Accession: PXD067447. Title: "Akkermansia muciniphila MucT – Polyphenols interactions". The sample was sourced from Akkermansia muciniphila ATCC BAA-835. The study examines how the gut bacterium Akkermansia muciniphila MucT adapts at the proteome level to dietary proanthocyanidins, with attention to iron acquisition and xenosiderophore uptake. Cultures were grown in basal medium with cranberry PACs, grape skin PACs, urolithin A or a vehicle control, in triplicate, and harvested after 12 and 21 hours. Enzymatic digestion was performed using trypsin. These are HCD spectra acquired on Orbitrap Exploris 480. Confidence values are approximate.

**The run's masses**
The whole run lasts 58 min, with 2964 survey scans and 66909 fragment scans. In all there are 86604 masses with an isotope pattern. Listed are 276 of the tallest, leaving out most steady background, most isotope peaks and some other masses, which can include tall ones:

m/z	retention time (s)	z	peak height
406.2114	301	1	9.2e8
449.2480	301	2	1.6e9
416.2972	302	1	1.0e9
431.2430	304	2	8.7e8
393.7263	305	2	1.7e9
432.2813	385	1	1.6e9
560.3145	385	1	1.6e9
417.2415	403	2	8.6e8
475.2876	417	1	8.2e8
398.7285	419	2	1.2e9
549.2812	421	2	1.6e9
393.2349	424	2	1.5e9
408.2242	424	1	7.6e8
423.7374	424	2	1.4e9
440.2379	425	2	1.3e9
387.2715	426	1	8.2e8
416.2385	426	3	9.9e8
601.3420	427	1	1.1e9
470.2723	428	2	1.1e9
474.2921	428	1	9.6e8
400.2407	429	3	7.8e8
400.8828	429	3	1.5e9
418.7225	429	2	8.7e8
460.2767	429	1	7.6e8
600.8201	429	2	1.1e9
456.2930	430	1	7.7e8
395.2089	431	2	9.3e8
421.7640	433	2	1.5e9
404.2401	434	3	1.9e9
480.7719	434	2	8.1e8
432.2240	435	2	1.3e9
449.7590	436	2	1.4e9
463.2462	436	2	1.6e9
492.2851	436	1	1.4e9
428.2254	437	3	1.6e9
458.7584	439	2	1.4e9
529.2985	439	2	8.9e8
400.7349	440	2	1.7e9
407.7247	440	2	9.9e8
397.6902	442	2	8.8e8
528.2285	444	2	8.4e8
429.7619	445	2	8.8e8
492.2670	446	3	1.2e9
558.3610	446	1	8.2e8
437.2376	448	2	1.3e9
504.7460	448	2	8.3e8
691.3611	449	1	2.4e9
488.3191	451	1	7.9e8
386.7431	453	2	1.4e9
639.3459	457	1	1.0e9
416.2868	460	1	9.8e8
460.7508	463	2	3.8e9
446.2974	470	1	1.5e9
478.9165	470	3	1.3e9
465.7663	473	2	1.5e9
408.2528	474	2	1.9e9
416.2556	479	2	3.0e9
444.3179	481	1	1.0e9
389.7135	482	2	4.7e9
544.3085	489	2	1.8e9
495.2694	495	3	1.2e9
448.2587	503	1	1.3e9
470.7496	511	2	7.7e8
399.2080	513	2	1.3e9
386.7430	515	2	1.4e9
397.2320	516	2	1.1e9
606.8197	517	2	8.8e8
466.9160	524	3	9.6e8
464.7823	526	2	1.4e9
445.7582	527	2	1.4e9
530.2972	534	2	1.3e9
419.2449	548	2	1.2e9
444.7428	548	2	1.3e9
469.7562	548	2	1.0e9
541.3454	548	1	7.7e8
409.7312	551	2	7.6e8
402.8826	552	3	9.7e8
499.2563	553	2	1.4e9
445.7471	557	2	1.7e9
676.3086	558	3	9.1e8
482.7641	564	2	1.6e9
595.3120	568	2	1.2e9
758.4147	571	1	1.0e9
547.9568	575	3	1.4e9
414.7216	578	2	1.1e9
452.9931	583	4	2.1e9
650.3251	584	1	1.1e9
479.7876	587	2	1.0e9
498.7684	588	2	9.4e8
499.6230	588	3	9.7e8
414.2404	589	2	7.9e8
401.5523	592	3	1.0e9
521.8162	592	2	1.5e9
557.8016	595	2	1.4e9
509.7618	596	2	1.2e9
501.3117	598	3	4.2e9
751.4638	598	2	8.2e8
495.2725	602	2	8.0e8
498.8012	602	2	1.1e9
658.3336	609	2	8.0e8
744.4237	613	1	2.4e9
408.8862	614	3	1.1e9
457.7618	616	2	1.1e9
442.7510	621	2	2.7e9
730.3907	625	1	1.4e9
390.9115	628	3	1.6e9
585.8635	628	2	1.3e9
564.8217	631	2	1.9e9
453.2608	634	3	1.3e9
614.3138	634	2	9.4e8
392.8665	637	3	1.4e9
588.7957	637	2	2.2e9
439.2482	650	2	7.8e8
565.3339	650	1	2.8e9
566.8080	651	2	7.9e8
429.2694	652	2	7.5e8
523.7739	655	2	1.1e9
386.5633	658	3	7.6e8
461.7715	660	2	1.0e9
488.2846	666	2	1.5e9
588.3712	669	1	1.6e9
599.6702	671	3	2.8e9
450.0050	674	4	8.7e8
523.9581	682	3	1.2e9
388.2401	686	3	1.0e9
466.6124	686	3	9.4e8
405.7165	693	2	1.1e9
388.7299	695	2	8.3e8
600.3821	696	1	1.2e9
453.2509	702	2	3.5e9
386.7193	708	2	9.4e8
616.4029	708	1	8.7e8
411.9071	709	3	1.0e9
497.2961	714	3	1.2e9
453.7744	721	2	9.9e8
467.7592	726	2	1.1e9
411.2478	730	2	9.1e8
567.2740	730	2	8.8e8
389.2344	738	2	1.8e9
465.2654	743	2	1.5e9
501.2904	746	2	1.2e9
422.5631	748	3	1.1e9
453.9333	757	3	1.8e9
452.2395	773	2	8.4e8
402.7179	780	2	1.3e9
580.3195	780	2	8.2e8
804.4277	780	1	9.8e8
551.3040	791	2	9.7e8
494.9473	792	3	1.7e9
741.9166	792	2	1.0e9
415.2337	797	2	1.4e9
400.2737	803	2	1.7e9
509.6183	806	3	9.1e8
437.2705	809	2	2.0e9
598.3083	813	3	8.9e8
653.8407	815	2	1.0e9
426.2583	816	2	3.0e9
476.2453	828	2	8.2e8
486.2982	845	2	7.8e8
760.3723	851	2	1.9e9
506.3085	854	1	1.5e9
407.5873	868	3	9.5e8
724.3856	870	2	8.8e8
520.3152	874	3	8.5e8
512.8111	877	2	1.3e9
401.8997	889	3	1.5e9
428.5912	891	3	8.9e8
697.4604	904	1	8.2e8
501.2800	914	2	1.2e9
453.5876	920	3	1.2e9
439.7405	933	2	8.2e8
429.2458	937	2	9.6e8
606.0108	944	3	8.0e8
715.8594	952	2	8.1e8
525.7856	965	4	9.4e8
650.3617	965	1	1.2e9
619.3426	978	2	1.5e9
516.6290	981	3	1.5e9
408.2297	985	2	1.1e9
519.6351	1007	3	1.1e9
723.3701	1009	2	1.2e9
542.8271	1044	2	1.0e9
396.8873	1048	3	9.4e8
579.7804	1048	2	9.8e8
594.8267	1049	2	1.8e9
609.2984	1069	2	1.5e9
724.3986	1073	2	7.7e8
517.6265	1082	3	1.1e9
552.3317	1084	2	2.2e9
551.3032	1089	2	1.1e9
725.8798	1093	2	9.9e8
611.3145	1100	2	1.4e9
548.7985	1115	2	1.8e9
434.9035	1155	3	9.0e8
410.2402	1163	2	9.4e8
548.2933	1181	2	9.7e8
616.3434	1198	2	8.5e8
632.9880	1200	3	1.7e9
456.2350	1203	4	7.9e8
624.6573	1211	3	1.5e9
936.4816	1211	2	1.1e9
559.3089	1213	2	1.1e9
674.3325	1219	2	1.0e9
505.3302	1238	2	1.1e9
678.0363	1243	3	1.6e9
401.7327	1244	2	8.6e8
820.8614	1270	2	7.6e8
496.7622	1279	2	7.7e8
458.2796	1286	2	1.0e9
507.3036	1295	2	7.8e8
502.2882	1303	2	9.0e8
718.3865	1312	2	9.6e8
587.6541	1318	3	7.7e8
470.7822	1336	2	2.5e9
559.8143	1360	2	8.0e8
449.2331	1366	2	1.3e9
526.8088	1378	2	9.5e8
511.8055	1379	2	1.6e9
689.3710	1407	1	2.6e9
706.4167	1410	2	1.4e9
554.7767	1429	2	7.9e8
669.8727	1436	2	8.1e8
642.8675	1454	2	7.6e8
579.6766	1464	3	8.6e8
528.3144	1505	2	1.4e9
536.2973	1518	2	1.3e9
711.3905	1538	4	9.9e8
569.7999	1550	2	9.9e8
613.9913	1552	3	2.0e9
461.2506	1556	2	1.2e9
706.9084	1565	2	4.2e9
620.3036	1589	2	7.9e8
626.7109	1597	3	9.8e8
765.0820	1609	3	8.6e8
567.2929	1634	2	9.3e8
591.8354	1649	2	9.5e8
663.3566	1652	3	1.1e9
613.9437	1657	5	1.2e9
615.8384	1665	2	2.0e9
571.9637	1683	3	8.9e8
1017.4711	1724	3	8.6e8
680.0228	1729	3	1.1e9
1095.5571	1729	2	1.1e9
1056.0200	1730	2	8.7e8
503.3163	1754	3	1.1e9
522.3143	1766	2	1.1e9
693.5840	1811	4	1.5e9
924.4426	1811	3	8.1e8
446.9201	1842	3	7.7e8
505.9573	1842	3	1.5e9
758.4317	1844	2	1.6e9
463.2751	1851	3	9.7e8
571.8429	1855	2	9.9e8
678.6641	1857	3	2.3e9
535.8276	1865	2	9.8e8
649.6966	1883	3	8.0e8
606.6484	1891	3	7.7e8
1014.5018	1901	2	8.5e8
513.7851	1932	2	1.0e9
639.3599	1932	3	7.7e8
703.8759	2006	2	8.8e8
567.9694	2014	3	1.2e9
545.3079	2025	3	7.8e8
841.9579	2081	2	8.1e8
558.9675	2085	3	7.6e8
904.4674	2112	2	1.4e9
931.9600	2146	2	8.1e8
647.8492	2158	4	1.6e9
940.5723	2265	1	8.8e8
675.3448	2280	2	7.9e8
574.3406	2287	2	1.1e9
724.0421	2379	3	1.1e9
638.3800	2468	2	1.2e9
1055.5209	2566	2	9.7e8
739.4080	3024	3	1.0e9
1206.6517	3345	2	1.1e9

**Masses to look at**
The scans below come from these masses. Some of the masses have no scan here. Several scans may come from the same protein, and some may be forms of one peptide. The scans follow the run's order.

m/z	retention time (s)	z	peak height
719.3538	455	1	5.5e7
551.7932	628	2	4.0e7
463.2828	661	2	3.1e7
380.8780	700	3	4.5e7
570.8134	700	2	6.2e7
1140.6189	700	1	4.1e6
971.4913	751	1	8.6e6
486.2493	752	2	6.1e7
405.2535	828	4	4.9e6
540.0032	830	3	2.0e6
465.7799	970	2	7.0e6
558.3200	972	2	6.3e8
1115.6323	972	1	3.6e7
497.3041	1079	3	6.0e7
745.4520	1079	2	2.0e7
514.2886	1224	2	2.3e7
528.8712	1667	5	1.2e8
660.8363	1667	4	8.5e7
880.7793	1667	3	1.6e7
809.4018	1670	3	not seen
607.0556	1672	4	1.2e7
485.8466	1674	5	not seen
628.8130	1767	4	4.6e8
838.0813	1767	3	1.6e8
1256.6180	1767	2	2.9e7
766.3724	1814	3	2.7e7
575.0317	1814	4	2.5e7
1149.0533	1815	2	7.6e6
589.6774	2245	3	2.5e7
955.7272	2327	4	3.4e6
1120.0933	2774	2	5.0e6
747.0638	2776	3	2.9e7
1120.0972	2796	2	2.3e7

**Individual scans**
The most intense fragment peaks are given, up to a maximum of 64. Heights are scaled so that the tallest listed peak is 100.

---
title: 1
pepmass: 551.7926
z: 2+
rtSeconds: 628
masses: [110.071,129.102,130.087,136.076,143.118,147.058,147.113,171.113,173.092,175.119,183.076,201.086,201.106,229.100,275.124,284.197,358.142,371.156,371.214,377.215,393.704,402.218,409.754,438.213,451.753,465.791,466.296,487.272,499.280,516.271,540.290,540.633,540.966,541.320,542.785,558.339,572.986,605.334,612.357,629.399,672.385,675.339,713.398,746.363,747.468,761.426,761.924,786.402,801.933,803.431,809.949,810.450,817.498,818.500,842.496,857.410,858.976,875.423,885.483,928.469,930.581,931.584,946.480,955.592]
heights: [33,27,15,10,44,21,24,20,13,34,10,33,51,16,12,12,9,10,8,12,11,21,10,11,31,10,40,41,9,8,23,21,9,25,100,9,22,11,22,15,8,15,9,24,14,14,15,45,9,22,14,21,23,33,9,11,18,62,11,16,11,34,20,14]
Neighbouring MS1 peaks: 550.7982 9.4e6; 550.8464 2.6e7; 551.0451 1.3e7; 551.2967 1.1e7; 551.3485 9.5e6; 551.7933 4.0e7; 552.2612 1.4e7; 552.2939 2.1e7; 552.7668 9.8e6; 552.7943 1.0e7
Peaks accounted for:
mz,ion
175.12,y1 +R
803.43,y7
402.22,y7++
451.75,y8++ +V
487.27,y9++ +A
201.09,b2 +EA
928.47,b9
371.21,y3-NH3
541.32,y5-NH3
612.36,y6-NH3
786.40,y7-NH3
393.70,y7-NH3++
183.08,b2-H2O
173.09,a2
542.79,precursor-H2O++
Possible identities:
1. EAVC[Propionamide]AGIGRR, 0.75
From: Anthranilate phosphoribosyltransferase (trpD, B2ULG6), if the peptide is right

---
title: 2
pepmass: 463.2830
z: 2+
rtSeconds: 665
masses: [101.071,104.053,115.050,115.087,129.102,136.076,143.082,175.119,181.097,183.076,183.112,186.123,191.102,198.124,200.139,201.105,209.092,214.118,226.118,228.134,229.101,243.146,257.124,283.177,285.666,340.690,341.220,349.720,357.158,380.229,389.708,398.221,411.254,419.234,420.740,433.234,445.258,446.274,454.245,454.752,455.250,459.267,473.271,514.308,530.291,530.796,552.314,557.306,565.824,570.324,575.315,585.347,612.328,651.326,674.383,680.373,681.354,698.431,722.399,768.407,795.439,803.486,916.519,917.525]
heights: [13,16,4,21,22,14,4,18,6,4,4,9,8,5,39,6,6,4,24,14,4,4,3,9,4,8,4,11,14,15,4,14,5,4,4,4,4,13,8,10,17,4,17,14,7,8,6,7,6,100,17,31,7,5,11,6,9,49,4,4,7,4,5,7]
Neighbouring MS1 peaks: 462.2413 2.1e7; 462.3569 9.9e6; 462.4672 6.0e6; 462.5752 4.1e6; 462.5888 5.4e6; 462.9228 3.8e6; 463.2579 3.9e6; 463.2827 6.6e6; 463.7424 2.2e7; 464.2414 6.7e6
Peaks accounted for:
mz,ion
175.12,y1 +R
514.31,y5
585.35,y6 +A
698.43,y7 +L
349.72,y7++
228.13,b2 +NI
341.22,b3 +L
200.14,a2
243.15,int(GKG)
283.18,int(KGP)
Possible identities:
1. NILAGKGPR, 0.99
From: Anthranilate phosphoribosyltransferase (trpD, B2ULG6)
Looks chimeric with: MPQPPGKTA (2+), giving y2 191.10, b2 229.10, b3 357.16, y5 473.27, y6 570.32, y8 795.44

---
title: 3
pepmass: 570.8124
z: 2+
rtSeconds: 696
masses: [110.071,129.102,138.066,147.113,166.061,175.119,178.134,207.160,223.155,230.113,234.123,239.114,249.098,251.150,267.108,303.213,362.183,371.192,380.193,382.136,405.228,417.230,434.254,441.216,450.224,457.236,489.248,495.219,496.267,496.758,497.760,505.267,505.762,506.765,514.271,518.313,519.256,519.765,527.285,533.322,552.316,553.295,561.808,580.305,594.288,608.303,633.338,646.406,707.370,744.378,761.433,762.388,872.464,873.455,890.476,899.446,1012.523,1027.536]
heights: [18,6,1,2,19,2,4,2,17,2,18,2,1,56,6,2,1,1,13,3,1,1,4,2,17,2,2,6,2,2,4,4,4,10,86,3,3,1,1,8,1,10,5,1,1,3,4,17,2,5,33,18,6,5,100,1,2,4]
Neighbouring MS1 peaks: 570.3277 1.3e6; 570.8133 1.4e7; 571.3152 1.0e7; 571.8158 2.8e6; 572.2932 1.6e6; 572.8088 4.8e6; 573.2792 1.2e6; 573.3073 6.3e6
Peaks accounted for:
mz,ion
147.11,y1 +K
303.21,y2 +R
434.25,y3 +M
533.32,y4 +V
646.41,y5 +L
761.43,y6 +D
890.48,y7 +E
1027.54,y8 +H
514.27,y8++
251.15,b2 +LH
380.19,b3 +E
495.22,b4 +D
608.30,b5 +L
707.37,b6 +V
497.76,b8++ +MR
129.10,y1-H2O
417.23,y3-NH3
872.46,y7-H2O
873.46,y7-NH3
505.27,y8-H2O++
505.76,y8-NH3++
362.18,b3-H2O
489.25,b8-NH3++
223.16,a2
580.31,a5
561.81,precursor-H2O++
239.11,int(HE-CO)
249.10,int(HE-H2O)
267.11,int(HE)
382.14,int(HED)
110.07,immonium H
Possible identities:
1. LHEDLVMRK, 0.99
From: Small ribosomal subunit protein uS3 (rpsC, B2UMT3)

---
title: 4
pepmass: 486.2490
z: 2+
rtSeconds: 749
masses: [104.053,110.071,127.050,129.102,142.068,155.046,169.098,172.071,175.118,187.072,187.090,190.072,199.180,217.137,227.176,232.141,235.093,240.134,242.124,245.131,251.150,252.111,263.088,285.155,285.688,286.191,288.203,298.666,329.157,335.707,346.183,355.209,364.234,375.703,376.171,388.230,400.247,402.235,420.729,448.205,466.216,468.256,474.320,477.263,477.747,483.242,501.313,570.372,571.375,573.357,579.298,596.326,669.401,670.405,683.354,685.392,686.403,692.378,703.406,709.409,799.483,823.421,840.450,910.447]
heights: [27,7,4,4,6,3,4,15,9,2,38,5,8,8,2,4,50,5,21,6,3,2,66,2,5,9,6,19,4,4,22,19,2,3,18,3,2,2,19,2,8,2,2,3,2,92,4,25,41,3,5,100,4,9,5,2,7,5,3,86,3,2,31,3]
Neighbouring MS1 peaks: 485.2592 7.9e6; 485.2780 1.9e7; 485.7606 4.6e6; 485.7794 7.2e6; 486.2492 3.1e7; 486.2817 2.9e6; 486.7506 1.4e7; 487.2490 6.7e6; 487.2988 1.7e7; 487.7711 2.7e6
Peaks accounted for:
mz,ion
175.12,y1 +R
232.14,y2 +G
346.18,y3 +N
483.24,y4 +H
242.12,y4++
596.33,y5 +I
298.67,y5++
709.41,y6 +I
355.21,y6++
840.45,y7 +M
420.73,y7++
263.09,b2 +MM
376.17,b3 +I
329.16,y3-NH3
466.22,y4-NH3
579.30,y5-NH3
692.38,y6-NH3
823.42,y7-NH3
235.09,a2
172.07,int(NG)
199.18,int(II-CO)
217.14,int(MI-CO)
227.18,int(II)
245.13,int(MI)
251.15,int(IH)
252.11,int(HN)
364.23,int(IIH)
104.05,immonium M
110.07,immonium H
Possible identities:
1. MMIIHNGR, 0.99
From: Anthranilate phosphoribosyltransferase (trpD, B2ULG6)

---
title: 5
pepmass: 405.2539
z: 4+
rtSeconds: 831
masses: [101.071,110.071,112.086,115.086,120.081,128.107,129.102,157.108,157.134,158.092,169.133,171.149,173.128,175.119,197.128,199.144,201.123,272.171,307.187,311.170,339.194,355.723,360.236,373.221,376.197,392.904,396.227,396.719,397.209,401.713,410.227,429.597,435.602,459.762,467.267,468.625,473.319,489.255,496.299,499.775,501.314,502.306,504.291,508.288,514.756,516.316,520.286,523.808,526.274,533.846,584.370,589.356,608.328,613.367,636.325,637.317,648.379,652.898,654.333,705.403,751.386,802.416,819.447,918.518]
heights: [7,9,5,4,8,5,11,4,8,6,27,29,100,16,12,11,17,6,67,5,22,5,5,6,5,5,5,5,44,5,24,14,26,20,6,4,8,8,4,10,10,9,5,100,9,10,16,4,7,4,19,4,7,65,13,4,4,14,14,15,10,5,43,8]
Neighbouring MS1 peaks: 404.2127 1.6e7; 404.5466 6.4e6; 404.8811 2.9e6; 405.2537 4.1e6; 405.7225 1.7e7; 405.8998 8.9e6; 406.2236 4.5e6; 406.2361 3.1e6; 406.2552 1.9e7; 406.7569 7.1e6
Peaks accounted for:
mz,ion
360.24,y3 +GRK
473.32,y4 +I
533.85,y10++
584.37,y11++ +T
652.90,y12++ +H
435.60,y12+++
468.63,y13+++ +V
502.31,y14+++ +T
467.27,b9++
523.81,b10++ +L
129.10,y1-H2O
197.13,b2-H2O
110.07,immonium H
112.09,immonium R-NH3
Possible identities:
1. ITVHTARPGLVIGRK, 0.90
From: Small ribosomal subunit protein uS3 (rpsC, B2UMT3)
Looks chimeric with: TVPVNGKFTPR (3+), giving y1 175.12, b2 201.12, y2 272.17, y3 373.22, y4 520.29, y5 648.38, y6 705.40, y7 819.45, y8 918.52

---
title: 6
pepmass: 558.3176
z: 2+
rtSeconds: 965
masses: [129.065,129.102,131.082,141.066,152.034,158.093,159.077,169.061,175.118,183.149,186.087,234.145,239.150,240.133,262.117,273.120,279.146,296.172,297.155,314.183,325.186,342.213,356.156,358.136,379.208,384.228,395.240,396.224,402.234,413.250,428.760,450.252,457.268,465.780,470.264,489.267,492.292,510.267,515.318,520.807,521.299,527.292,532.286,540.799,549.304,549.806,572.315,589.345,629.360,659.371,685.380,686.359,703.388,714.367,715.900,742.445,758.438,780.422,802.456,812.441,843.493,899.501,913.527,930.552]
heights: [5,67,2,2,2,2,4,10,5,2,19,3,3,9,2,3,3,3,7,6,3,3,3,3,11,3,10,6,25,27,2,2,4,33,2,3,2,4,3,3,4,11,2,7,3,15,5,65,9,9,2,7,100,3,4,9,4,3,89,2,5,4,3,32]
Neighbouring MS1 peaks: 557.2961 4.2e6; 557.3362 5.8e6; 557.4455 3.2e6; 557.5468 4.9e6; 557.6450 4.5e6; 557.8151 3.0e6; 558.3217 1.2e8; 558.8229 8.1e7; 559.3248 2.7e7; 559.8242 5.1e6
Peaks accounted for:
mz,ion
175.12,y1 +R
379.21,y3 +GF
492.29,y4 +I
589.35,y5 +P
703.39,y6 +N
802.46,y7 +V
930.55,y8 +K
465.78,y8++
186.09,b2 +GQ
314.18,b3 +K
413.25,b4 +V
527.29,b5 +N
572.32,y5-NH3
686.36,y6-NH3
913.53,y8-NH3
457.27,y8-NH3++
521.30,y9-NH3++
169.06,b2-NH3
296.17,b3-H2O
297.16,b3-NH3
395.24,b4-H2O
396.22,b4-NH3
510.27,b5-NH3
158.09,a2
549.81,precursor-NH3++
325.19,int(NPI)
342.21,int(KVN)
Possible identities:
1. GQKVNPIGFR, 0.99
From: Small ribosomal subunit protein uS3 (rpsC, B2UMT3)
Looks chimeric with: TGNTINIPASK (2+), giving b2 159.08, y2 234.15, b3 273.12, y4 402.23, y5 515.32, y6 629.36, y7 742.45, y8 843.49

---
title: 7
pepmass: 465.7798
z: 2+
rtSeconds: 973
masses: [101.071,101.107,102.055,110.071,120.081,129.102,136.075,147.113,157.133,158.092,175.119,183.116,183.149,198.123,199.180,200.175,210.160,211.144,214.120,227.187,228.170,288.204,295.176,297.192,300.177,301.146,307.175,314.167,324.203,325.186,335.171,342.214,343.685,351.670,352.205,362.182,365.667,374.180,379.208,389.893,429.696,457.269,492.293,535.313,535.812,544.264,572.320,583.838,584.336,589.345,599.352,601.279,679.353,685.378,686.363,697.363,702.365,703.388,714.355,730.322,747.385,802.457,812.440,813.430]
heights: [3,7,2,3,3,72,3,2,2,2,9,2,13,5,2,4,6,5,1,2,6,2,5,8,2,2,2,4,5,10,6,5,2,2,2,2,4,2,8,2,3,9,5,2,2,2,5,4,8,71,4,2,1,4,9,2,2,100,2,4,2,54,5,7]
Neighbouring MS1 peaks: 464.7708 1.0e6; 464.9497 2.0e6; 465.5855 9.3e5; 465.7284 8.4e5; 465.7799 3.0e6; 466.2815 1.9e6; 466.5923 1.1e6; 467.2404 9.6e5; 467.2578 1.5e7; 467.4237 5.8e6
Against scan 6, the neutral mass is about 185.08 Da lighter. The two peak together, so the shorter may have broken off the longer in the ion source. Shared peaks include that scan's y1, y3, y4, y5, y6 and y7. Shifted by that mass: scan 6's b4 to 228.17 (b2 here), b5 to 342.21 (b3 here).
Peaks accounted for:
mz,ion
175.12,y1 +R
379.21,y3 +GF
492.29,y4 +I
589.35,y5 +P
295.18,y5++
703.39,y6 +N
802.46,y7 +V
228.17,b2 +KV
342.21,b3 +N
158.09,y1-NH3
362.18,y3-NH3
572.32,y5-NH3
686.36,y6-NH3
343.69,y6-NH3++
210.16,b2-H2O
211.14,b2-NH3
324.20,b3-H2O
325.19,b3-NH3
101.11,a1
200.18,a2
457.27,precursor-NH3++
214.12,int(VN)
120.08,immonium F
Possible identities:
1. KVNPIGFR, 0.99
From: Small ribosomal subunit protein uS3 (rpsC, B2UMT3)

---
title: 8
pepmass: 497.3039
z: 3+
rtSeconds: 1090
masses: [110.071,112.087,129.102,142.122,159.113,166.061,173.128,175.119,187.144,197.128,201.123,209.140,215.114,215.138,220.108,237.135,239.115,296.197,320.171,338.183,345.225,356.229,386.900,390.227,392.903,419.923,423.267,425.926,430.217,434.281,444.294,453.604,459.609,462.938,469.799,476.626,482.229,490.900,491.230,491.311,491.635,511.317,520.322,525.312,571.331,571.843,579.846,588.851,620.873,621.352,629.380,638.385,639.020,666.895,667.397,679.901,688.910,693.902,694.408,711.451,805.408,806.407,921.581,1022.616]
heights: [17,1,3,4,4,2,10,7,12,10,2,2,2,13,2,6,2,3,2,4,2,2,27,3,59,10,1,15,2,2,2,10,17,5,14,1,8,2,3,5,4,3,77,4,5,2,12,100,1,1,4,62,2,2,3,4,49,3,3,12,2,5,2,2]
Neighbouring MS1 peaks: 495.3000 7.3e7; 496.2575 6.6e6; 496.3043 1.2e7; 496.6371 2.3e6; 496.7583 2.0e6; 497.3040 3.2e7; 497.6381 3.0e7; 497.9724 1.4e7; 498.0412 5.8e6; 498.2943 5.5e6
Against scan 5, the neutral mass is about 128.10 Da lighter. Moved by the same mass, divided by the ion's charge: that scan's y4 to 345.23 (y3 here), y10++ to 469.80 (y9++ here), y11++ to 520.32 (y10++ here), y12++ to 588.85 (y11++ here), y12+++ to 392.90 (y11+++ here).
Peaks accounted for:
mz,ion
175.12,y1 +R
345.23,y3 +IG
444.29,y4 +V
711.45,y7 +PGL
356.23,y7++
434.28,y8++ +R
469.80,y9++ +A
520.32,y10++ +T
588.85,y11++ +H
392.90,y11+++
638.39,y12++ +V
425.93,y12+++
688.91,y13++ +T
459.61,y13+++
215.14,b2 +IT
390.23,b7++
215.11,y2-NH3
1022.62,y10-NH3
511.32,y10-H2O++
579.85,y11-H2O++
629.38,y12-H2O++
679.90,y13-H2O++
197.13,b2-H2O
296.20,b3-H2O
187.14,a2
173.13,int(TV-CO)
201.12,int(TV)
209.14,int(VH-CO)
237.14,int(VH)
239.12,int(HT)
320.17,int(TVH-H2O)
338.18,int(TVH)
110.07,immonium H
112.09,immonium R-NH3
Possible identities:
1. ITVHTARPGLVIGR, 0.99
From: Small ribosomal subunit protein uS3 (rpsC, B2UMT3)

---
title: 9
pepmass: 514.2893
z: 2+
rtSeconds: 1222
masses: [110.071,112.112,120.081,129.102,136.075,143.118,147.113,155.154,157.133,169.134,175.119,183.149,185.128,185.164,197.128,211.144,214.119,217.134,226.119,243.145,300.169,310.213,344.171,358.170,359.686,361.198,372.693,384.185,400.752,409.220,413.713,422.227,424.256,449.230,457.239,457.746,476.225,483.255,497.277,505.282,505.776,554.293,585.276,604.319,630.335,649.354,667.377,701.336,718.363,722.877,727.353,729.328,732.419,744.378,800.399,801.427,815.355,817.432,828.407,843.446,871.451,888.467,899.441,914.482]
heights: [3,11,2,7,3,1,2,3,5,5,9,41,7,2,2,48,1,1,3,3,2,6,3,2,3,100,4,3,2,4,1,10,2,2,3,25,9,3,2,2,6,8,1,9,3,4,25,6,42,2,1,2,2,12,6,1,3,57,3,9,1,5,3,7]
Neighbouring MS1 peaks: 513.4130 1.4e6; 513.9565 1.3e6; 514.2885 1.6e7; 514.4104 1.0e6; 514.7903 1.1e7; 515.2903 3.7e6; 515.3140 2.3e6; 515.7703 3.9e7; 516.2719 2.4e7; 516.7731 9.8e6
Peaks accounted for:
mz,ion
175.12,y1 +R
361.20,y2 +W
476.23,y3 +D
604.32,y4 +K
718.36,y5 +N
359.69,y5++
817.43,y6 +V
409.22,y6++
888.47,y7 +A
211.14,b2 +[Delta:H(2)C(2)]-LA
310.21,b3 +V
424.26,b4 +N
667.38,b6 +KD
344.17,y2-NH3
701.34,y5-NH3
800.40,y6-NH3
112.11,a1
183.15,a2
505.28,precursor-H2O++
505.78,precursor-NH3++
214.12,int(VN)
243.15,int(NK)
358.17,int(NKD)
457.24,int(VNKD)
Possible identities:
1. [Delta:H(2)C(2)]-LAVNKDWR, 0.45
From: Small ribosomal subunit protein uS3 (rpsC, B2UMT3), if the peptide is right

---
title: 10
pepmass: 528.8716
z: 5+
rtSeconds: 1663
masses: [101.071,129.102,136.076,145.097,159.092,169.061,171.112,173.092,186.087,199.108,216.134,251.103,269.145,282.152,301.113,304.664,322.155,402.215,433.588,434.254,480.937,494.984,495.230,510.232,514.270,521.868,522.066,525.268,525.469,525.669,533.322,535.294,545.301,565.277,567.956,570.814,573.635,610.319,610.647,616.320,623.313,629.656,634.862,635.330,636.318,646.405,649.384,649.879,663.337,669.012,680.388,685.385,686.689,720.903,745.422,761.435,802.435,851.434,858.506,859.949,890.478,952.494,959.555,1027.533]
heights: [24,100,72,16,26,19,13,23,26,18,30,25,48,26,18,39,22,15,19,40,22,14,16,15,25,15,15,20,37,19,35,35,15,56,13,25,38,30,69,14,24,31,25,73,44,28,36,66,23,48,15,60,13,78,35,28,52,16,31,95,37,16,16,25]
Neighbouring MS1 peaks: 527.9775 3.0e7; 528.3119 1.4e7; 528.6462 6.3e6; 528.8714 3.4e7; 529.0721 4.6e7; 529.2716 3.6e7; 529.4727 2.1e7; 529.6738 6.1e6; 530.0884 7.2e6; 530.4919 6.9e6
Compared with scan 3, this peptide measures about 1499.71 Da heavier. Recurring here: that scan's y3, y4, y5, y6, y7, y8 and y8++.
Peaks accounted for:
mz,ion
434.25,y3 +MRK
533.32,y4 +V
646.41,y5 +L
761.44,y6 +D
890.48,y7 +E
1027.53,y8 +H
514.27,y8++
570.81,y9++ +L
634.86,y10++ +K
685.39,y11++ +T
720.90,y12++ +A
480.94,y12+++
802.44,y13++ +Y
535.29,y13+++
859.95,y14++ +D
573.64,y14+++
616.32,y15+++ +Q
952.49,y16++ +G
635.33,y16+++
669.01,y17+++ +T
216.13,b2 +SK
402.22,b3 +W
565.28,b4 +Y
636.32,b5 +A
129.10,y1-H2O
851.43,y14-NH3++
199.11,b2-NH3
510.23,b9-H2O++
525.27,precursor-H2O^5
525.47,precursor-NH3^5
145.10,int(AT-CO)
173.09,int(AT)
186.09,int(GQ)
301.11,int(GQD)
101.07,immonium Q
136.08,immonium Y
159.09,immonium W
525.67,precursor-NH3^5 13C
Possible identities:
1. SKWYATGQDYATKLHEDLVMRK, 0.99
From: Small ribosomal subunit protein uS3 (rpsC, B2UMT3)

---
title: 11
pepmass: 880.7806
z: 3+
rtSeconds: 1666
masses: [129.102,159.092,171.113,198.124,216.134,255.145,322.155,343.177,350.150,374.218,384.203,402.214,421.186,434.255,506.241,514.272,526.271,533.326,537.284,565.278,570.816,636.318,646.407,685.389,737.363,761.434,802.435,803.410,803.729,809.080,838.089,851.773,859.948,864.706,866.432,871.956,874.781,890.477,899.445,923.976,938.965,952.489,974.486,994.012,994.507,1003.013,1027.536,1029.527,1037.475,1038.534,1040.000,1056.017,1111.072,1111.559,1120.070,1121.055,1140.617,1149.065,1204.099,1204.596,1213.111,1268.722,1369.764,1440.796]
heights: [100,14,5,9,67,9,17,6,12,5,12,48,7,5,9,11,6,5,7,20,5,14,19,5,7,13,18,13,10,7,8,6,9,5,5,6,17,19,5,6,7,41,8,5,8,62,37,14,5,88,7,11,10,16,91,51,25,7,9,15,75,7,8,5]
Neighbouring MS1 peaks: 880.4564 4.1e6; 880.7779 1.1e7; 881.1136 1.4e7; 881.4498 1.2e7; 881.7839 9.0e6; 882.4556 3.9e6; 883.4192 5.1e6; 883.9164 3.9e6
The same neutral mass as scan 10, at another charge and at about the same time. Recurring here: that scan's y7, y8, y8++, y9++, y11++, y13++, y14++ and y16++.
Peaks accounted for:
mz,ion
434.26,y3 +MRK
533.33,y4 +V
646.41,y5 +L
761.43,y6 +D
890.48,y7 +E
1027.54,y8 +H
514.27,y8++
1140.62,y9 +L
570.82,y9++
1268.72,y10 +K
1369.76,y11 +T
685.39,y11++
1440.80,y12 +A
802.44,y13++ +Y
859.95,y14++ +D
923.98,y15++ +Q
952.49,y16++ +G
1003.01,y17++ +T
1038.53,y18++ +A
1120.07,y19++ +Y
1213.11,y20++ +W
851.77,y21+++ +K
216.13,b2 +SK
402.21,b3 +W
565.28,b4 +Y
636.32,b5 +A
737.36,b6 +T
1037.48,b9 +GQD
129.10,y1-H2O
994.01,y17-H2O++
994.51,y17-NH3++
1029.53,y18-H2O++
1111.56,y19-NH3++
1204.10,y20-H2O++
1204.60,y20-NH3++
198.12,b2-H2O
384.20,b3-H2O
374.22,a3
537.28,a4
874.78,precursor-H2O+++
322.16,int(WY-CO)
350.15,int(WY)
421.19,int(WYA)
159.09,immonium W
Possible identities:
1. SKWYATGQDYATKLHEDLVMRK, 0.99
From: Small ribosomal subunit protein uS3 (rpsC, B2UMT3)

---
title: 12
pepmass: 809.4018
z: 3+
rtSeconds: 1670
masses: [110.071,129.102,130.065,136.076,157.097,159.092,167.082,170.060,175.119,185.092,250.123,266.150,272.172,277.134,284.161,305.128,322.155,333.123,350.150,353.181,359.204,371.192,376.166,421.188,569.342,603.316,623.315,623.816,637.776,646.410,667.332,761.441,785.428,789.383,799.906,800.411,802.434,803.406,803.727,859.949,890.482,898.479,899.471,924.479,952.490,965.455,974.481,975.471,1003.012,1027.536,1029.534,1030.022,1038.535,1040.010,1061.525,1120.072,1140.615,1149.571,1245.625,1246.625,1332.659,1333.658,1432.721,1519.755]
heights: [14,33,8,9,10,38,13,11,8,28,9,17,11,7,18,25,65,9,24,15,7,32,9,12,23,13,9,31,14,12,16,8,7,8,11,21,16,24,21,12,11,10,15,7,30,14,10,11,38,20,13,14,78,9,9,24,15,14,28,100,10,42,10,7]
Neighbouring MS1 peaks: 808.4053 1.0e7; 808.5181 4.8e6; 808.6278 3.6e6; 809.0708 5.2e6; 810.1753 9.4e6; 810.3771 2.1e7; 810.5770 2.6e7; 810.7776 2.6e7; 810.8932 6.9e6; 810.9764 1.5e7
Peaks accounted for:
mz,ion
646.41,y5
761.44,y6 +D
890.48,y7 +E
1027.54,y8 +H
1140.62,y9 +L
802.43,y13++
859.95,y14++ +D
952.49,y16++ +GQ
1003.01,y17++ +T
1038.54,y18++ +A
1120.07,y19++ +Y
350.15,b2 +WY
421.19,b3 +A
129.10,y1-H2O
1029.53,y18-H2O++
1030.02,y18-NH3++
322.16,a2
803.41,precursor-NH3+++
110.07,immonium H
136.08,immonium Y
159.09,immonium W
Possible identities:
1. WYATGQDYATKLHEDLVMRK with an M+1 precursor, 0.99
From: Small ribosomal subunit protein uS3 (rpsC, B2UMT3)

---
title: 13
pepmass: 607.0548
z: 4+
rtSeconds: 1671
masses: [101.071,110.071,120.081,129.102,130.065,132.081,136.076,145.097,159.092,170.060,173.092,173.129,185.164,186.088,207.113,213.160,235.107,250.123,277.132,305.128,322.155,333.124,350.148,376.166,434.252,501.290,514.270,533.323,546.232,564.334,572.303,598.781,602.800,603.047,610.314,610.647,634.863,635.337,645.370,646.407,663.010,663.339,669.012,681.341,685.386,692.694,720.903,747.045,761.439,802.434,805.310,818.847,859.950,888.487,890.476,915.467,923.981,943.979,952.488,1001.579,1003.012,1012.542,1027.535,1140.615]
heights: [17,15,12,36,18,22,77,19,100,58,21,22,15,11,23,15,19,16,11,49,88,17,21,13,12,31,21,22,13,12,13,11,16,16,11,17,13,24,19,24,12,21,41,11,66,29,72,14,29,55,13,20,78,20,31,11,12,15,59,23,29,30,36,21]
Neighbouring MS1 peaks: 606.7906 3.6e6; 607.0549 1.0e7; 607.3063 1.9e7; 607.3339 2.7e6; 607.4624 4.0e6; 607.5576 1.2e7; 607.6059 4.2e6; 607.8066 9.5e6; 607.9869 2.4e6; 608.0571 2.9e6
Compared with scan 11, the neutral mass is about 215.13 Da lighter. Shared peaks include that scan's y8++, y9, y11++, y13++, y14++, y15++, y16++ and y17++. Shifted by that mass: that scan's b4 to 350.15 (b2 here).
Peaks accounted for:
mz,ion
434.25,y3 +MRK
533.32,y4 +V
646.41,y5 +L
761.44,y6 +D
890.48,y7 +E
1027.54,y8 +H
514.27,y8++
1140.62,y9 +L
634.86,y10++ +K
685.39,y11++ +T
720.90,y12++ +A
802.43,y13++ +Y
859.95,y14++ +D
923.98,y15++ +Q
952.49,y16++ +G
1003.01,y17++ +T
669.01,y17+++
692.69,y18+++ +A
747.05,y19+++ +Y
350.15,b2 +WY
129.10,y1-H2O
915.47,y15-NH3++
943.98,y16-NH3++
805.31,b7-NH3
322.16,a2
602.80,precursor-NH3++++
145.10,int(AT-CO)
173.09,int(AT)
185.16,int(LV-CO)
186.09,int(GQ)
207.11,int(YA-CO)
213.16,int(LV)
235.11,int(YA)
101.07,immonium Q
110.07,immonium H
136.08,immonium Y
159.09,immonium W
603.05,precursor-NH3++++ 13C
Possible identities:
1. WYATGQDYATKLHEDLVMRK, 0.99
From: Small ribosomal subunit protein uS3 (rpsC, B2UMT3)

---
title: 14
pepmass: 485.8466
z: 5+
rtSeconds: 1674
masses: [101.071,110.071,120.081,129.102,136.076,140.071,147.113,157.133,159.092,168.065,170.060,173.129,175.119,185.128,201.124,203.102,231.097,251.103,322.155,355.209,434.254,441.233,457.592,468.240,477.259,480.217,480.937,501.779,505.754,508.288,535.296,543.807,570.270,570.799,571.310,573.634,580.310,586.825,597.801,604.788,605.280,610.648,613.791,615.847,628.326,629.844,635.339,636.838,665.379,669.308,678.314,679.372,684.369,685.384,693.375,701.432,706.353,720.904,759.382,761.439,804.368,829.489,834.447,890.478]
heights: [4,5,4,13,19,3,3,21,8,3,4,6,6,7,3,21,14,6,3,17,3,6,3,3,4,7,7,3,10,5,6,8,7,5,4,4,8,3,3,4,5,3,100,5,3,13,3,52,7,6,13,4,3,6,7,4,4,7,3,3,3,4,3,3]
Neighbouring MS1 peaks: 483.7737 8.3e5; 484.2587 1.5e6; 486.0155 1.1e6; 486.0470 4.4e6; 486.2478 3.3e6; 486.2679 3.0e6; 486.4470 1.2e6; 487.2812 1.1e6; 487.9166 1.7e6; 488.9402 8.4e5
The same neutral mass as scan 13, in a different charge state and at about the same time. Shared peaks include that scan's y3, y6, y7, y11++ and y12++.
Peaks accounted for:
mz,ion
147.11,y1 +K
434.25,y3 +MR
761.44,y6 +DLV
890.48,y7 +E
685.38,y11++
720.90,y12++ +A
480.94,y12+++
535.30,y13+++ +Y
573.63,y14+++ +D
129.10,y1-H2O
505.75,y8-NH3++
322.16,a2
101.07,immonium Q
110.07,immonium H
136.08,immonium Y
159.09,immonium W
Possible identities:
1. WYATGQDYATKLHEDLVMRK, 0.90
From: Small ribosomal subunit protein uS3 (rpsC, B2UMT3)

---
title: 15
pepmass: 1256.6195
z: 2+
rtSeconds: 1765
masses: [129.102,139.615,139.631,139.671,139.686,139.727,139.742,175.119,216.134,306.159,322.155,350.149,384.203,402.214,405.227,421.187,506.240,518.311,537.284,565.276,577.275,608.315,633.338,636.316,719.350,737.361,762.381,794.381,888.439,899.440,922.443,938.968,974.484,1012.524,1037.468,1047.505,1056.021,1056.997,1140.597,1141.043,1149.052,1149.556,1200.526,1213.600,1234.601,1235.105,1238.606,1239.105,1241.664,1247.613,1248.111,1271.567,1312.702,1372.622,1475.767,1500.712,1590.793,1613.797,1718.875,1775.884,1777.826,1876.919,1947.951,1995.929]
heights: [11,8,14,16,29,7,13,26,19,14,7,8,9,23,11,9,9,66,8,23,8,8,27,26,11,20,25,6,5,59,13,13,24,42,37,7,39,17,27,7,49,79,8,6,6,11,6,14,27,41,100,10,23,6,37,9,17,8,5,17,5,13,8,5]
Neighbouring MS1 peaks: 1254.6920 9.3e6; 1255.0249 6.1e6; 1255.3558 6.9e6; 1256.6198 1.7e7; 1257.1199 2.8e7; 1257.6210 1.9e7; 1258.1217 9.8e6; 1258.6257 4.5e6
Compared with scan 11, the neutral mass is about 128.10 Da lighter. The peaks in common include that scan's b2, b3, b4, b5, b6 and b9. Moved by the same mass: scan 11's y3 to 306.16 (y2 here), y4 to 405.23 (y3 here), y5 to 518.31 (y4 here), y6 to 633.34 (y5 here), y7 to 762.38 (y6 here).
Peaks accounted for:
mz,ion
175.12,y1 +R
306.16,y2 +M
405.23,y3 +V
518.31,y4 +L
633.34,y5 +D
762.38,y6 +E
899.44,y7 +H
1012.52,y8 +L
1241.66,y10 +TK
1312.70,y11 +A
1475.77,y12 +Y
1590.79,y13 +D
1775.88,y15 +GQ
888.44,y15++
1876.92,y16 +T
938.97,y16++
1947.95,y17 +A
974.48,y17++
1056.02,y18++ +Y
1149.05,y19++ +W
216.13,b2 +SK
402.21,b3 +W
565.28,b4 +Y
636.32,b5 +A
737.36,b6 +T
794.38,b7 +G
922.44,b8 +Q
1037.47,b9 +D
1200.53,b10 +Y
1271.57,b11 +A
1372.62,b12 +T
1500.71,b13 +K
1613.80,b14 +L
1047.51,y18-NH3++
384.20,b3-H2O
719.35,b6-H2O
537.28,a4
608.32,a5
1247.61,precursor-H2O++
1248.11,precursor-NH3++
322.16,int(WY-CO)
350.15,int(WY)
421.19,int(WYA)
1149.56,y19++ 13C
Possible identities:
1. SKWYATGQDYATKLHEDLVMR, 0.99
From: Small ribosomal subunit protein uS3 (rpsC, B2UMT3)

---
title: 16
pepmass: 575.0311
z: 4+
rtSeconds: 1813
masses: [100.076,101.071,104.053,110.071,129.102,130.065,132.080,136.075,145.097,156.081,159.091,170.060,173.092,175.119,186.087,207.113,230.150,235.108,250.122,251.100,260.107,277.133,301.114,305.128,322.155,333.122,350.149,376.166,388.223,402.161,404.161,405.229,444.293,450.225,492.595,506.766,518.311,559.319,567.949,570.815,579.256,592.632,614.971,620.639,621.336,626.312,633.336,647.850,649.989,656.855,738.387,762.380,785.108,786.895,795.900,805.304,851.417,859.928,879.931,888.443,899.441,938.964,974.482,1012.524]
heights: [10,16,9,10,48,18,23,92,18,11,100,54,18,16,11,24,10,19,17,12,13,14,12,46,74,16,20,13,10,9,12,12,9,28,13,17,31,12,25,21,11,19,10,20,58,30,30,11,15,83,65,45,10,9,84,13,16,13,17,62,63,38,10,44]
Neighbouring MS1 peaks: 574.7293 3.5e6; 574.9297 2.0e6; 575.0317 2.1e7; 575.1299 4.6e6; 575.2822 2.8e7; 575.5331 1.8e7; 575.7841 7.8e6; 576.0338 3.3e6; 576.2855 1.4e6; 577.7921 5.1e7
Compared with scan 13, this peptide measures about 128.09 Da lighter. Shared peaks include scan 13's b2. Shifted by that mass: that scan's y4 to 405.23 (y3 here), y5 to 518.31 (y4 here), y6 to 633.34 (y5 here), y7 to 762.38 (y6 here), y8 to 899.44 (y7 here).
Peaks accounted for:
mz,ion
175.12,y1 +R
405.23,y3 +VM
518.31,y4 +L
633.34,y5 +D
762.38,y6 +E
899.44,y7 +H
450.23,y7++
1012.52,y8 +L
506.77,y8++
570.82,y9++ +K
621.34,y10++ +T
656.86,y11++ +A
738.39,y12++ +Y
492.60,y12+++
795.90,y13++ +D
859.93,y14++ +Q
888.44,y15++ +G
592.63,y15+++
938.96,y16++ +T
626.31,y16+++
974.48,y17++ +A
649.99,y17+++
350.15,b2 +WY
579.26,b5 +ATG
647.85,y11-H2O++
786.90,y13-H2O++
851.42,y14-NH3++
879.93,y15-NH3++
322.16,a2
145.10,int(AT-CO)
173.09,int(AT)
186.09,int(GQ)
207.11,int(YA-CO)
230.15,int(TK)
235.11,int(YA)
301.11,int(GQD)
402.16,int(TGQD)
101.07,immonium Q
104.05,immonium M
110.07,immonium H
136.08,immonium Y
159.09,immonium W
Possible identities:
1. WYATGQDYATKLHEDLVMR, 0.99
From: Small ribosomal subunit protein uS3 (rpsC, B2UMT3)

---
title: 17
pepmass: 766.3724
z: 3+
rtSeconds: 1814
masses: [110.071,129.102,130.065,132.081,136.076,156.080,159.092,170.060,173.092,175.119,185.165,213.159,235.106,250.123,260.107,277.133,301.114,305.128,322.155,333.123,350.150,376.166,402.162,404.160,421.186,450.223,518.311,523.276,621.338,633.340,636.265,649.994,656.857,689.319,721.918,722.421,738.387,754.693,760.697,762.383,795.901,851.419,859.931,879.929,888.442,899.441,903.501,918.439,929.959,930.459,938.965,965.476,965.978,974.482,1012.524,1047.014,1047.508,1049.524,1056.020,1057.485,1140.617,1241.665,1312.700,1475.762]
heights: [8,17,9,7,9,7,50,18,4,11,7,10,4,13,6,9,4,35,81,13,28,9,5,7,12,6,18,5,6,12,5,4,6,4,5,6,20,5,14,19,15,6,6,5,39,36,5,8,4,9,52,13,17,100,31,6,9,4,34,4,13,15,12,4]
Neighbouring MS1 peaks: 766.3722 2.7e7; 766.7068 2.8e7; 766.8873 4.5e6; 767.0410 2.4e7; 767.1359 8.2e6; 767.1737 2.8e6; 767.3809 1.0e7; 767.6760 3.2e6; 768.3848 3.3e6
The same neutral mass as scan 16, at another charge and at about the same time. Shared peaks include scan 16's y11++, y12++, y13++, y14++, y15++, y16++, y17++ and y17+++.
Peaks accounted for:
mz,ion
175.12,y1 +R
518.31,y4 +LVM
633.34,y5 +D
762.38,y6 +E
899.44,y7 +H
450.22,y7++
1012.52,y8 +L
1140.62,y9 +K
1241.67,y10 +T
621.34,y10++
1312.70,y11 +A
656.86,y11++
1475.76,y12 +Y
738.39,y12++
795.90,y13++ +D
859.93,y14++ +Q
888.44,y15++ +G
938.97,y16++ +T
974.48,y17++ +A
649.99,y17+++
1056.02,y18++ +Y
350.15,b2 +WY
421.19,b3 +A
851.42,y14-NH3++
879.93,y15-NH3++
929.96,y16-H2O++
930.46,y16-NH3++
965.48,y17-H2O++
965.98,y17-NH3++
1047.01,y18-H2O++
1047.51,y18-NH3++
322.16,a2
760.70,precursor-NH3+++
173.09,int(AT)
185.17,int(LV-CO)
213.16,int(LV)
235.11,int(YA)
301.11,int(GQD)
402.16,int(TGQD)
110.07,immonium H
136.08,immonium Y
159.09,immonium W
Possible identities:
1. WYATGQDYATKLHEDLVMR, 0.99
From: Small ribosomal subunit protein uS3 (rpsC, B2UMT3)

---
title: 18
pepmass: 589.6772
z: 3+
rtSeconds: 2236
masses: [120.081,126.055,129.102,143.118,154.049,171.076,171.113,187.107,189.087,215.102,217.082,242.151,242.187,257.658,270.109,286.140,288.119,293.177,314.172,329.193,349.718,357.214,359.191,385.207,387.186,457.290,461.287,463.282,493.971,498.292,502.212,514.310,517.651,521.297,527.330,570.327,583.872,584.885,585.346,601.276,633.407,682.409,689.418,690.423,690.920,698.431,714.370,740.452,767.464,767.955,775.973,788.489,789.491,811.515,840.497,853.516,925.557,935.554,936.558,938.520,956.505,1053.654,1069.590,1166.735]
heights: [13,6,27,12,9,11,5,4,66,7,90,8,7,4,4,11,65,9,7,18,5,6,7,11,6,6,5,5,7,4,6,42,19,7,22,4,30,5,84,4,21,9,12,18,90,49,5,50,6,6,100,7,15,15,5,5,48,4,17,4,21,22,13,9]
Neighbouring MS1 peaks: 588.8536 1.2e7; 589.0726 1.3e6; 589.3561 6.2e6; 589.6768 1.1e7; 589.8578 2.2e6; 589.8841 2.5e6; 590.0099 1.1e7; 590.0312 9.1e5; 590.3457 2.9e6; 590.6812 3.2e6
Against scan 2, the neutral mass is about 841.46 Da heavier. The peaks in common include that scan's y5, y6, y7 and y7++. Moved by the same mass: scan 2's b2 to 1069.59 (b10 here).
Peaks accounted for:
mz,ion
329.19,y3 +GPR
457.29,y4 +K
514.31,y5 +G
257.66,y5++
585.35,y6 +A
293.18,y6++
698.43,y7 +L
349.72,y7++
811.52,y8 +I
925.56,y9 +N
463.28,y9++
1053.65,y10 +K
527.33,y10++
1166.74,y11 +L
583.87,y11++
633.41,y12++ +V
690.92,y13++ +D
740.45,y14++ +V
493.97,y14+++
775.97,y15++ +A
517.65,y15+++
840.50,y16++ +E
217.08,b2 +SE
288.12,b3 +A
387.19,b4 +V
502.21,b5 +D
714.37,b7 +VL
956.51,b9 +KN
1069.59,b10 +I
682.41,y13-NH3++
767.46,y15-NH3++
270.11,b3-H2O
189.09,a2
359.19,a4
143.12,int(AV-CO)
171.11,int(AV)
187.11,int(VD-CO)
215.10,int(VD)
242.19,int(LK)
286.14,int(AVD)
314.17,int(VDV)
385.21,int(AVDV)
Possible identities:
1. SEAVDVLKNILAGKGPR, 0.99
From: Anthranilate phosphoribosyltransferase (trpD, B2ULG6)
Looks chimeric with: AGIFVTALSGIK (2+), giving b3 242.15, y7 689.42, y8 788.49, y9 935.55

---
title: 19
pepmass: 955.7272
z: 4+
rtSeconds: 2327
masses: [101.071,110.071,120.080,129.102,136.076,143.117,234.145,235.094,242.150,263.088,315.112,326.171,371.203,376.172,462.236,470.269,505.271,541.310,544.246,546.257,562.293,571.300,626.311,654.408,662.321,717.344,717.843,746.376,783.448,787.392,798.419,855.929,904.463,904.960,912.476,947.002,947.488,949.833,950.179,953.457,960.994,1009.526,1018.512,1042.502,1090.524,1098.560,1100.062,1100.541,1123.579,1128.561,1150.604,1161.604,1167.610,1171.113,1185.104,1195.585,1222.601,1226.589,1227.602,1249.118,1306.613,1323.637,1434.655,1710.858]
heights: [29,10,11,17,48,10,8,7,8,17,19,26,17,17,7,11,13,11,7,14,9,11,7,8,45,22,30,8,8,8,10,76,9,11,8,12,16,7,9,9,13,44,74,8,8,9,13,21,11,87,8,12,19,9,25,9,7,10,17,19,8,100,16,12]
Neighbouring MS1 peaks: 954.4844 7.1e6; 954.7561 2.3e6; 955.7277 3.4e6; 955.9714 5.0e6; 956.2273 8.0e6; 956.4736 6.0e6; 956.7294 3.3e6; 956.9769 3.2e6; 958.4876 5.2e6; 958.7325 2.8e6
Peaks accounted for:
mz,ion
234.15,y2 +SK
371.20,y3 +H
470.27,y4 +V
541.31,y5 +A
783.45,y7 +EL
912.48,y8 +E
1009.53,y9 +P
505.27,y9++
1123.58,y10 +N
562.29,y10++
1226.59,y11 +C
1323.64,y12 +P
662.32,y12++
263.09,b2 +MM
376.17,b3 +I
626.31,b5 +IH
1167.61,b10
798.42,b14++
1710.86,b15 +D
855.93,b15++
904.46,b16++ +P
960.99,b17++ +L
1018.51,b18++ +D
1100.06,b19++ +Y
1128.56,b20++ +G
1185.10,b21++ +I
1249.12,b22++ +Q
129.10,y1-H2O
1306.61,y12-NH3
1434.66,y13-NH3
717.34,y13-H2O++
717.84,y13-NH3++
1150.60,b10-NH3
235.09,a2
242.15,int(IQ)
315.11,int(PCN)
326.17,int(LDP)
462.24,int(YGIQ)
544.25,int(PMSLD)
546.26,int(PLDYG)
101.07,immonium Q
110.07,immonium H
136.08,immonium Y
904.96,b16++ 13C
Possible identities:
1. MMIIHNGRLTPMSLDPLDYGIQPCNPEELAVHSK, 0.99
From: Anthranilate phosphoribosyltransferase (trpD, B2ULG6)

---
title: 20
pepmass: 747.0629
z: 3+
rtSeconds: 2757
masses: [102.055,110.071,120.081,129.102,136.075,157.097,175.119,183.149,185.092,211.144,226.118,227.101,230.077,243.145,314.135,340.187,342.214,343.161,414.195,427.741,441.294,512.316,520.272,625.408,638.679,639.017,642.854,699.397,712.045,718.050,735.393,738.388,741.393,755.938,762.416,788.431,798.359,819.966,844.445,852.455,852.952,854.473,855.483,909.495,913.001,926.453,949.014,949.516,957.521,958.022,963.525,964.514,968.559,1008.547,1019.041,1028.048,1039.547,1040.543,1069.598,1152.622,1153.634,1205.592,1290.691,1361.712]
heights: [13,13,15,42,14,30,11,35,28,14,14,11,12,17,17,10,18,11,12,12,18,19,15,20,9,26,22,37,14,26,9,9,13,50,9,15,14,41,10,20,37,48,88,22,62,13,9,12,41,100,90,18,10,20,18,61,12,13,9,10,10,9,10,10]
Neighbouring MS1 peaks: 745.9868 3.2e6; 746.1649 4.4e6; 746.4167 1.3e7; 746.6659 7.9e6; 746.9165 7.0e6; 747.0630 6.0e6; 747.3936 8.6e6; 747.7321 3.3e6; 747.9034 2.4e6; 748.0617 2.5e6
Peaks accounted for:
mz,ion
175.12,y1 +R
642.85,y11++
699.40,y12++ +I
755.94,y13++ +L
819.97,y14++ +Q
855.48,y15++ +A
913.00,y16++ +D
963.53,y17++ +T
1028.05,y18++ +E
718.05,y19+++ +P
185.09,b2 +SP
314.14,b3 +E
1019.04,y18-H2O++
157.10,a2
227.10,int(PE)
343.16,int(ENV)
414.20,int(AENV)
102.06,immonium E
Possible identities:
1. SPETDAQLIAENVAVQLERR, 0.90
From: Small ribosomal subunit protein uS3 (rpsC, B2UMT3)
Looks chimeric with: NKVVAINDLTPIETIAHLLKYDSTQGK (4+), giving b2 243.15, b3 342.21, b5 512.32, y5 520.27, b6 625.41, y7 798.36, b8 854.47, y8 926.45, y9 1039.55, y10 1152.62

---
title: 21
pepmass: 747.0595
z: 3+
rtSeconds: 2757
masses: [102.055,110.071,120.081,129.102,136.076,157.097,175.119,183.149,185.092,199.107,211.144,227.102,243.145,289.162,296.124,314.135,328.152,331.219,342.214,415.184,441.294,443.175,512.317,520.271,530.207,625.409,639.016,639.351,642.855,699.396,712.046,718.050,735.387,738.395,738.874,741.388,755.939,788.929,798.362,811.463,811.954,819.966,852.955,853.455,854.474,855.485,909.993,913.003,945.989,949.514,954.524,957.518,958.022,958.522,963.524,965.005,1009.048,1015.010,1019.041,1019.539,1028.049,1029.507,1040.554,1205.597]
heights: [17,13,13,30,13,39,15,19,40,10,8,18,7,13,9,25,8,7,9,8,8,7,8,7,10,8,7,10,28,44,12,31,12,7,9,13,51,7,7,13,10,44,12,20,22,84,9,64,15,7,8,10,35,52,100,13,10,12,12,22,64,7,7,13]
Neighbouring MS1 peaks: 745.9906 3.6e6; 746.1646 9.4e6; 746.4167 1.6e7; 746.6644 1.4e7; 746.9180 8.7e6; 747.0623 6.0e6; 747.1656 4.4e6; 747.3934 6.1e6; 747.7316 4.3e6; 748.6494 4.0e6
The same precursor as scan 20 and at about the same time. Shared peaks include that scan's y12++, y13++, y14++, y15++, y16++, y17++, y18++ and y19+++.
Peaks accounted for:
mz,ion
175.12,y1 +R
331.22,y2 +R
642.86,y11++
699.40,y12++ +I
755.94,y13++ +L
819.97,y14++ +Q
855.49,y15++ +A
913.00,y16++ +D
963.52,y17++ +T
1028.05,y18++ +E
718.05,y19+++ +P
185.09,b2 +SP
314.14,b3 +E
415.18,b4 +T
530.21,b5 +D
811.46,y14-NH3++
954.52,y17-H2O++
1019.04,y18-H2O++
1019.54,y18-NH3++
296.12,b3-H2O
157.10,a2
741.39,precursor-NH3+++
199.11,int(PE-CO)
227.10,int(PE)
328.15,int(PET)
443.18,int(PETD)
102.06,immonium E
Possible identities:
1. SPETDAQLIAENVAVQLERR, 0.99
From: Small ribosomal subunit protein uS3 (rpsC, B2UMT3)
Looks chimeric with: NKVVAINDLTPIETIAHLLKYDSTQGK (4+), giving b2 243.15, b3 342.21, b5 512.32, y5 520.27, y7 798.36, b8 854.47

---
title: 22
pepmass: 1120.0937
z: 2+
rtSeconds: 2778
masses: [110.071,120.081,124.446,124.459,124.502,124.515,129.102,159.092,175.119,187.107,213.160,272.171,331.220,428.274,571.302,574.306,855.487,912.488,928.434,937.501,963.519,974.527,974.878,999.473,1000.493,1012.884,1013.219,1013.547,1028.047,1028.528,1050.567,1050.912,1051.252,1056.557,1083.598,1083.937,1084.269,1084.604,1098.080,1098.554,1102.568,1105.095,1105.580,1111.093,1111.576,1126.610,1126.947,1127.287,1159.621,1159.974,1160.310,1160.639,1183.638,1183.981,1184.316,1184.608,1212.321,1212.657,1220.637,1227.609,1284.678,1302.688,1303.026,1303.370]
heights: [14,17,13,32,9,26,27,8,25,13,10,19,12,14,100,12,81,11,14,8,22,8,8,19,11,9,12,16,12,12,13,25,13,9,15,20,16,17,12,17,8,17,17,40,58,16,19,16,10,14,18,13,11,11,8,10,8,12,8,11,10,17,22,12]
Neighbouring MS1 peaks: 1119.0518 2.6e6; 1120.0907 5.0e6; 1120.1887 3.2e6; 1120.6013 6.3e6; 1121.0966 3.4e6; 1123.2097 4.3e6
The same neutral mass as scan 20, at another charge and at about the same time. Shared peaks include that scan's y1, y15++, y17++ and y18++.
Peaks accounted for:
mz,ion
175.12,y1 +R
331.22,y2 +R
1084.60,y9
1284.68,y11 +AE
855.49,y15++
963.52,y17++ +TD
1028.05,y18++ +E
1111.09,precursor-H2O++
1111.58,precursor-NH3++
Possible identities:
1. SPETDAQLIAENVAVQLERR, 0.90
From: Small ribosomal subunit protein uS3 (rpsC, B2UMT3)

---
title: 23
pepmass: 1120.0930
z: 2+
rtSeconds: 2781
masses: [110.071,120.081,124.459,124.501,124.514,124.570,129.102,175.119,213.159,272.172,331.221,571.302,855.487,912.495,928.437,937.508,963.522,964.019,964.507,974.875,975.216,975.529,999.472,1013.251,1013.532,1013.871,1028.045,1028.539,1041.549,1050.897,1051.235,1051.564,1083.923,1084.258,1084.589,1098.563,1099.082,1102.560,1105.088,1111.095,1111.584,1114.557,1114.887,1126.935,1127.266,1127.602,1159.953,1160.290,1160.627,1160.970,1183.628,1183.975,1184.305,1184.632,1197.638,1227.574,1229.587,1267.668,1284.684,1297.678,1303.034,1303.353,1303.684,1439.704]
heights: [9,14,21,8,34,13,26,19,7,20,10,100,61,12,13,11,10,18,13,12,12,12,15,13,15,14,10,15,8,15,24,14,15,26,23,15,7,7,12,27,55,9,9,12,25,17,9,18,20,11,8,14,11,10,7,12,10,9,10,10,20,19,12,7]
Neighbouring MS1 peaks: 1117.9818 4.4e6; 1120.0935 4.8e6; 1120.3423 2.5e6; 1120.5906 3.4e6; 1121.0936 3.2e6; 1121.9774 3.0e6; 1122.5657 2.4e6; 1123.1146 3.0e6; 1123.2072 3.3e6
Same precursor as scan 22 and at about the same time. Shared peaks include scan 22's y1, y2, y15++, y17++ and y18++.
Peaks accounted for:
mz,ion
175.12,y1 +R
331.22,y2 +R
855.49,y15++
963.52,y17++ +TD
1028.05,y18++ +E
1439.70,b14
1267.67,y11-NH3
1111.58,precursor-NH3++
964.02,y17++ 13C
1028.54,y18++ 13C
Possible identities:
1. SPETDAQLIAENVAVQLERR, 0.90
From: Small ribosomal subunit protein uS3 (rpsC, B2UMT3)

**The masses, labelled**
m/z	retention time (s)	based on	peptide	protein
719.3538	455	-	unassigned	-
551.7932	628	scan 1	EAVC[Propionamide]AGIGRR (uncertain)	trpD, if the peptide is right
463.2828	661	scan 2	NILAGKGPR	trpD
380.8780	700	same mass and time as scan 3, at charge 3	LHEDLVMRK	rpsC
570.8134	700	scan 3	LHEDLVMRK	rpsC
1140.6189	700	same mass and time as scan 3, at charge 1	LHEDLVMRK	rpsC
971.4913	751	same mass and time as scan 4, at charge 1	MMIIHNGR	trpD
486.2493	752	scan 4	MMIIHNGR	trpD
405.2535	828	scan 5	ITVHTARPGLVIGRK	rpsC
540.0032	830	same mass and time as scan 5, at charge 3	ITVHTARPGLVIGRK	rpsC
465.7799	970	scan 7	KVNPIGFR	rpsC
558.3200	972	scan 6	GQKVNPIGFR	rpsC
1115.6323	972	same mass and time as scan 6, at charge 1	GQKVNPIGFR	rpsC
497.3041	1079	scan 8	ITVHTARPGLVIGR	rpsC
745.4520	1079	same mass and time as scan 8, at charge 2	ITVHTARPGLVIGR	rpsC
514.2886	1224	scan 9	[Delta:H(2)C(2)]-LAVNKDWR (only a guess)	rpsC, if the peptide is right
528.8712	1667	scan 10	SKWYATGQDYATKLHEDLVMRK	rpsC
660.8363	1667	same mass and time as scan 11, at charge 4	SKWYATGQDYATKLHEDLVMRK	rpsC
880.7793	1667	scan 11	SKWYATGQDYATKLHEDLVMRK	rpsC
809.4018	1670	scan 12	WYATGQDYATKLHEDLVMRK with an M+1 precursor	rpsC
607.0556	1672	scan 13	WYATGQDYATKLHEDLVMRK	rpsC
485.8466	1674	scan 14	WYATGQDYATKLHEDLVMRK	rpsC
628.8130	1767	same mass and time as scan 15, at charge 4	SKWYATGQDYATKLHEDLVMR	rpsC
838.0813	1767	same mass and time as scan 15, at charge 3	SKWYATGQDYATKLHEDLVMR	rpsC
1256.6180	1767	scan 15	SKWYATGQDYATKLHEDLVMR	rpsC
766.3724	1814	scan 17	WYATGQDYATKLHEDLVMR	rpsC
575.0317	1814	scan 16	WYATGQDYATKLHEDLVMR	rpsC
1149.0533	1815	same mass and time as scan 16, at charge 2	WYATGQDYATKLHEDLVMR	rpsC
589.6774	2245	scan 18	SEAVDVLKNILAGKGPR	trpD
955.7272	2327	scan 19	MMIIHNGRLTPMSLDPLDYGIQPCNPEELAVHSK	trpD
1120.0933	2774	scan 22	SPETDAQLIAENVAVQLERR	rpsC
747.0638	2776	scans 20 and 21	SPETDAQLIAENVAVQLERR	rpsC
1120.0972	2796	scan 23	SPETDAQLIAENVAVQLERR	rpsC

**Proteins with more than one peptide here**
- Scans 2, 4, 18 and 19: 4 peptides of Anthranilate phosphoribosyltransferase (trpD, B2ULG6). These scans cover residues 434-484 of its 530 residues. Scan 1 may belong here too.
- Scans 3, 5, 6, 7, 8, 10, 11, 12, 13, 14, 15, 16, 17, 20, 21, 22 and 23: 10 peptides of Small ribosomal subunit protein uS3 (rpsC, B2UMT3). These scans cover residues 2-11, 20-41, 66-80 and 110-129 of its 229 residues. Scan 9 may belong here too.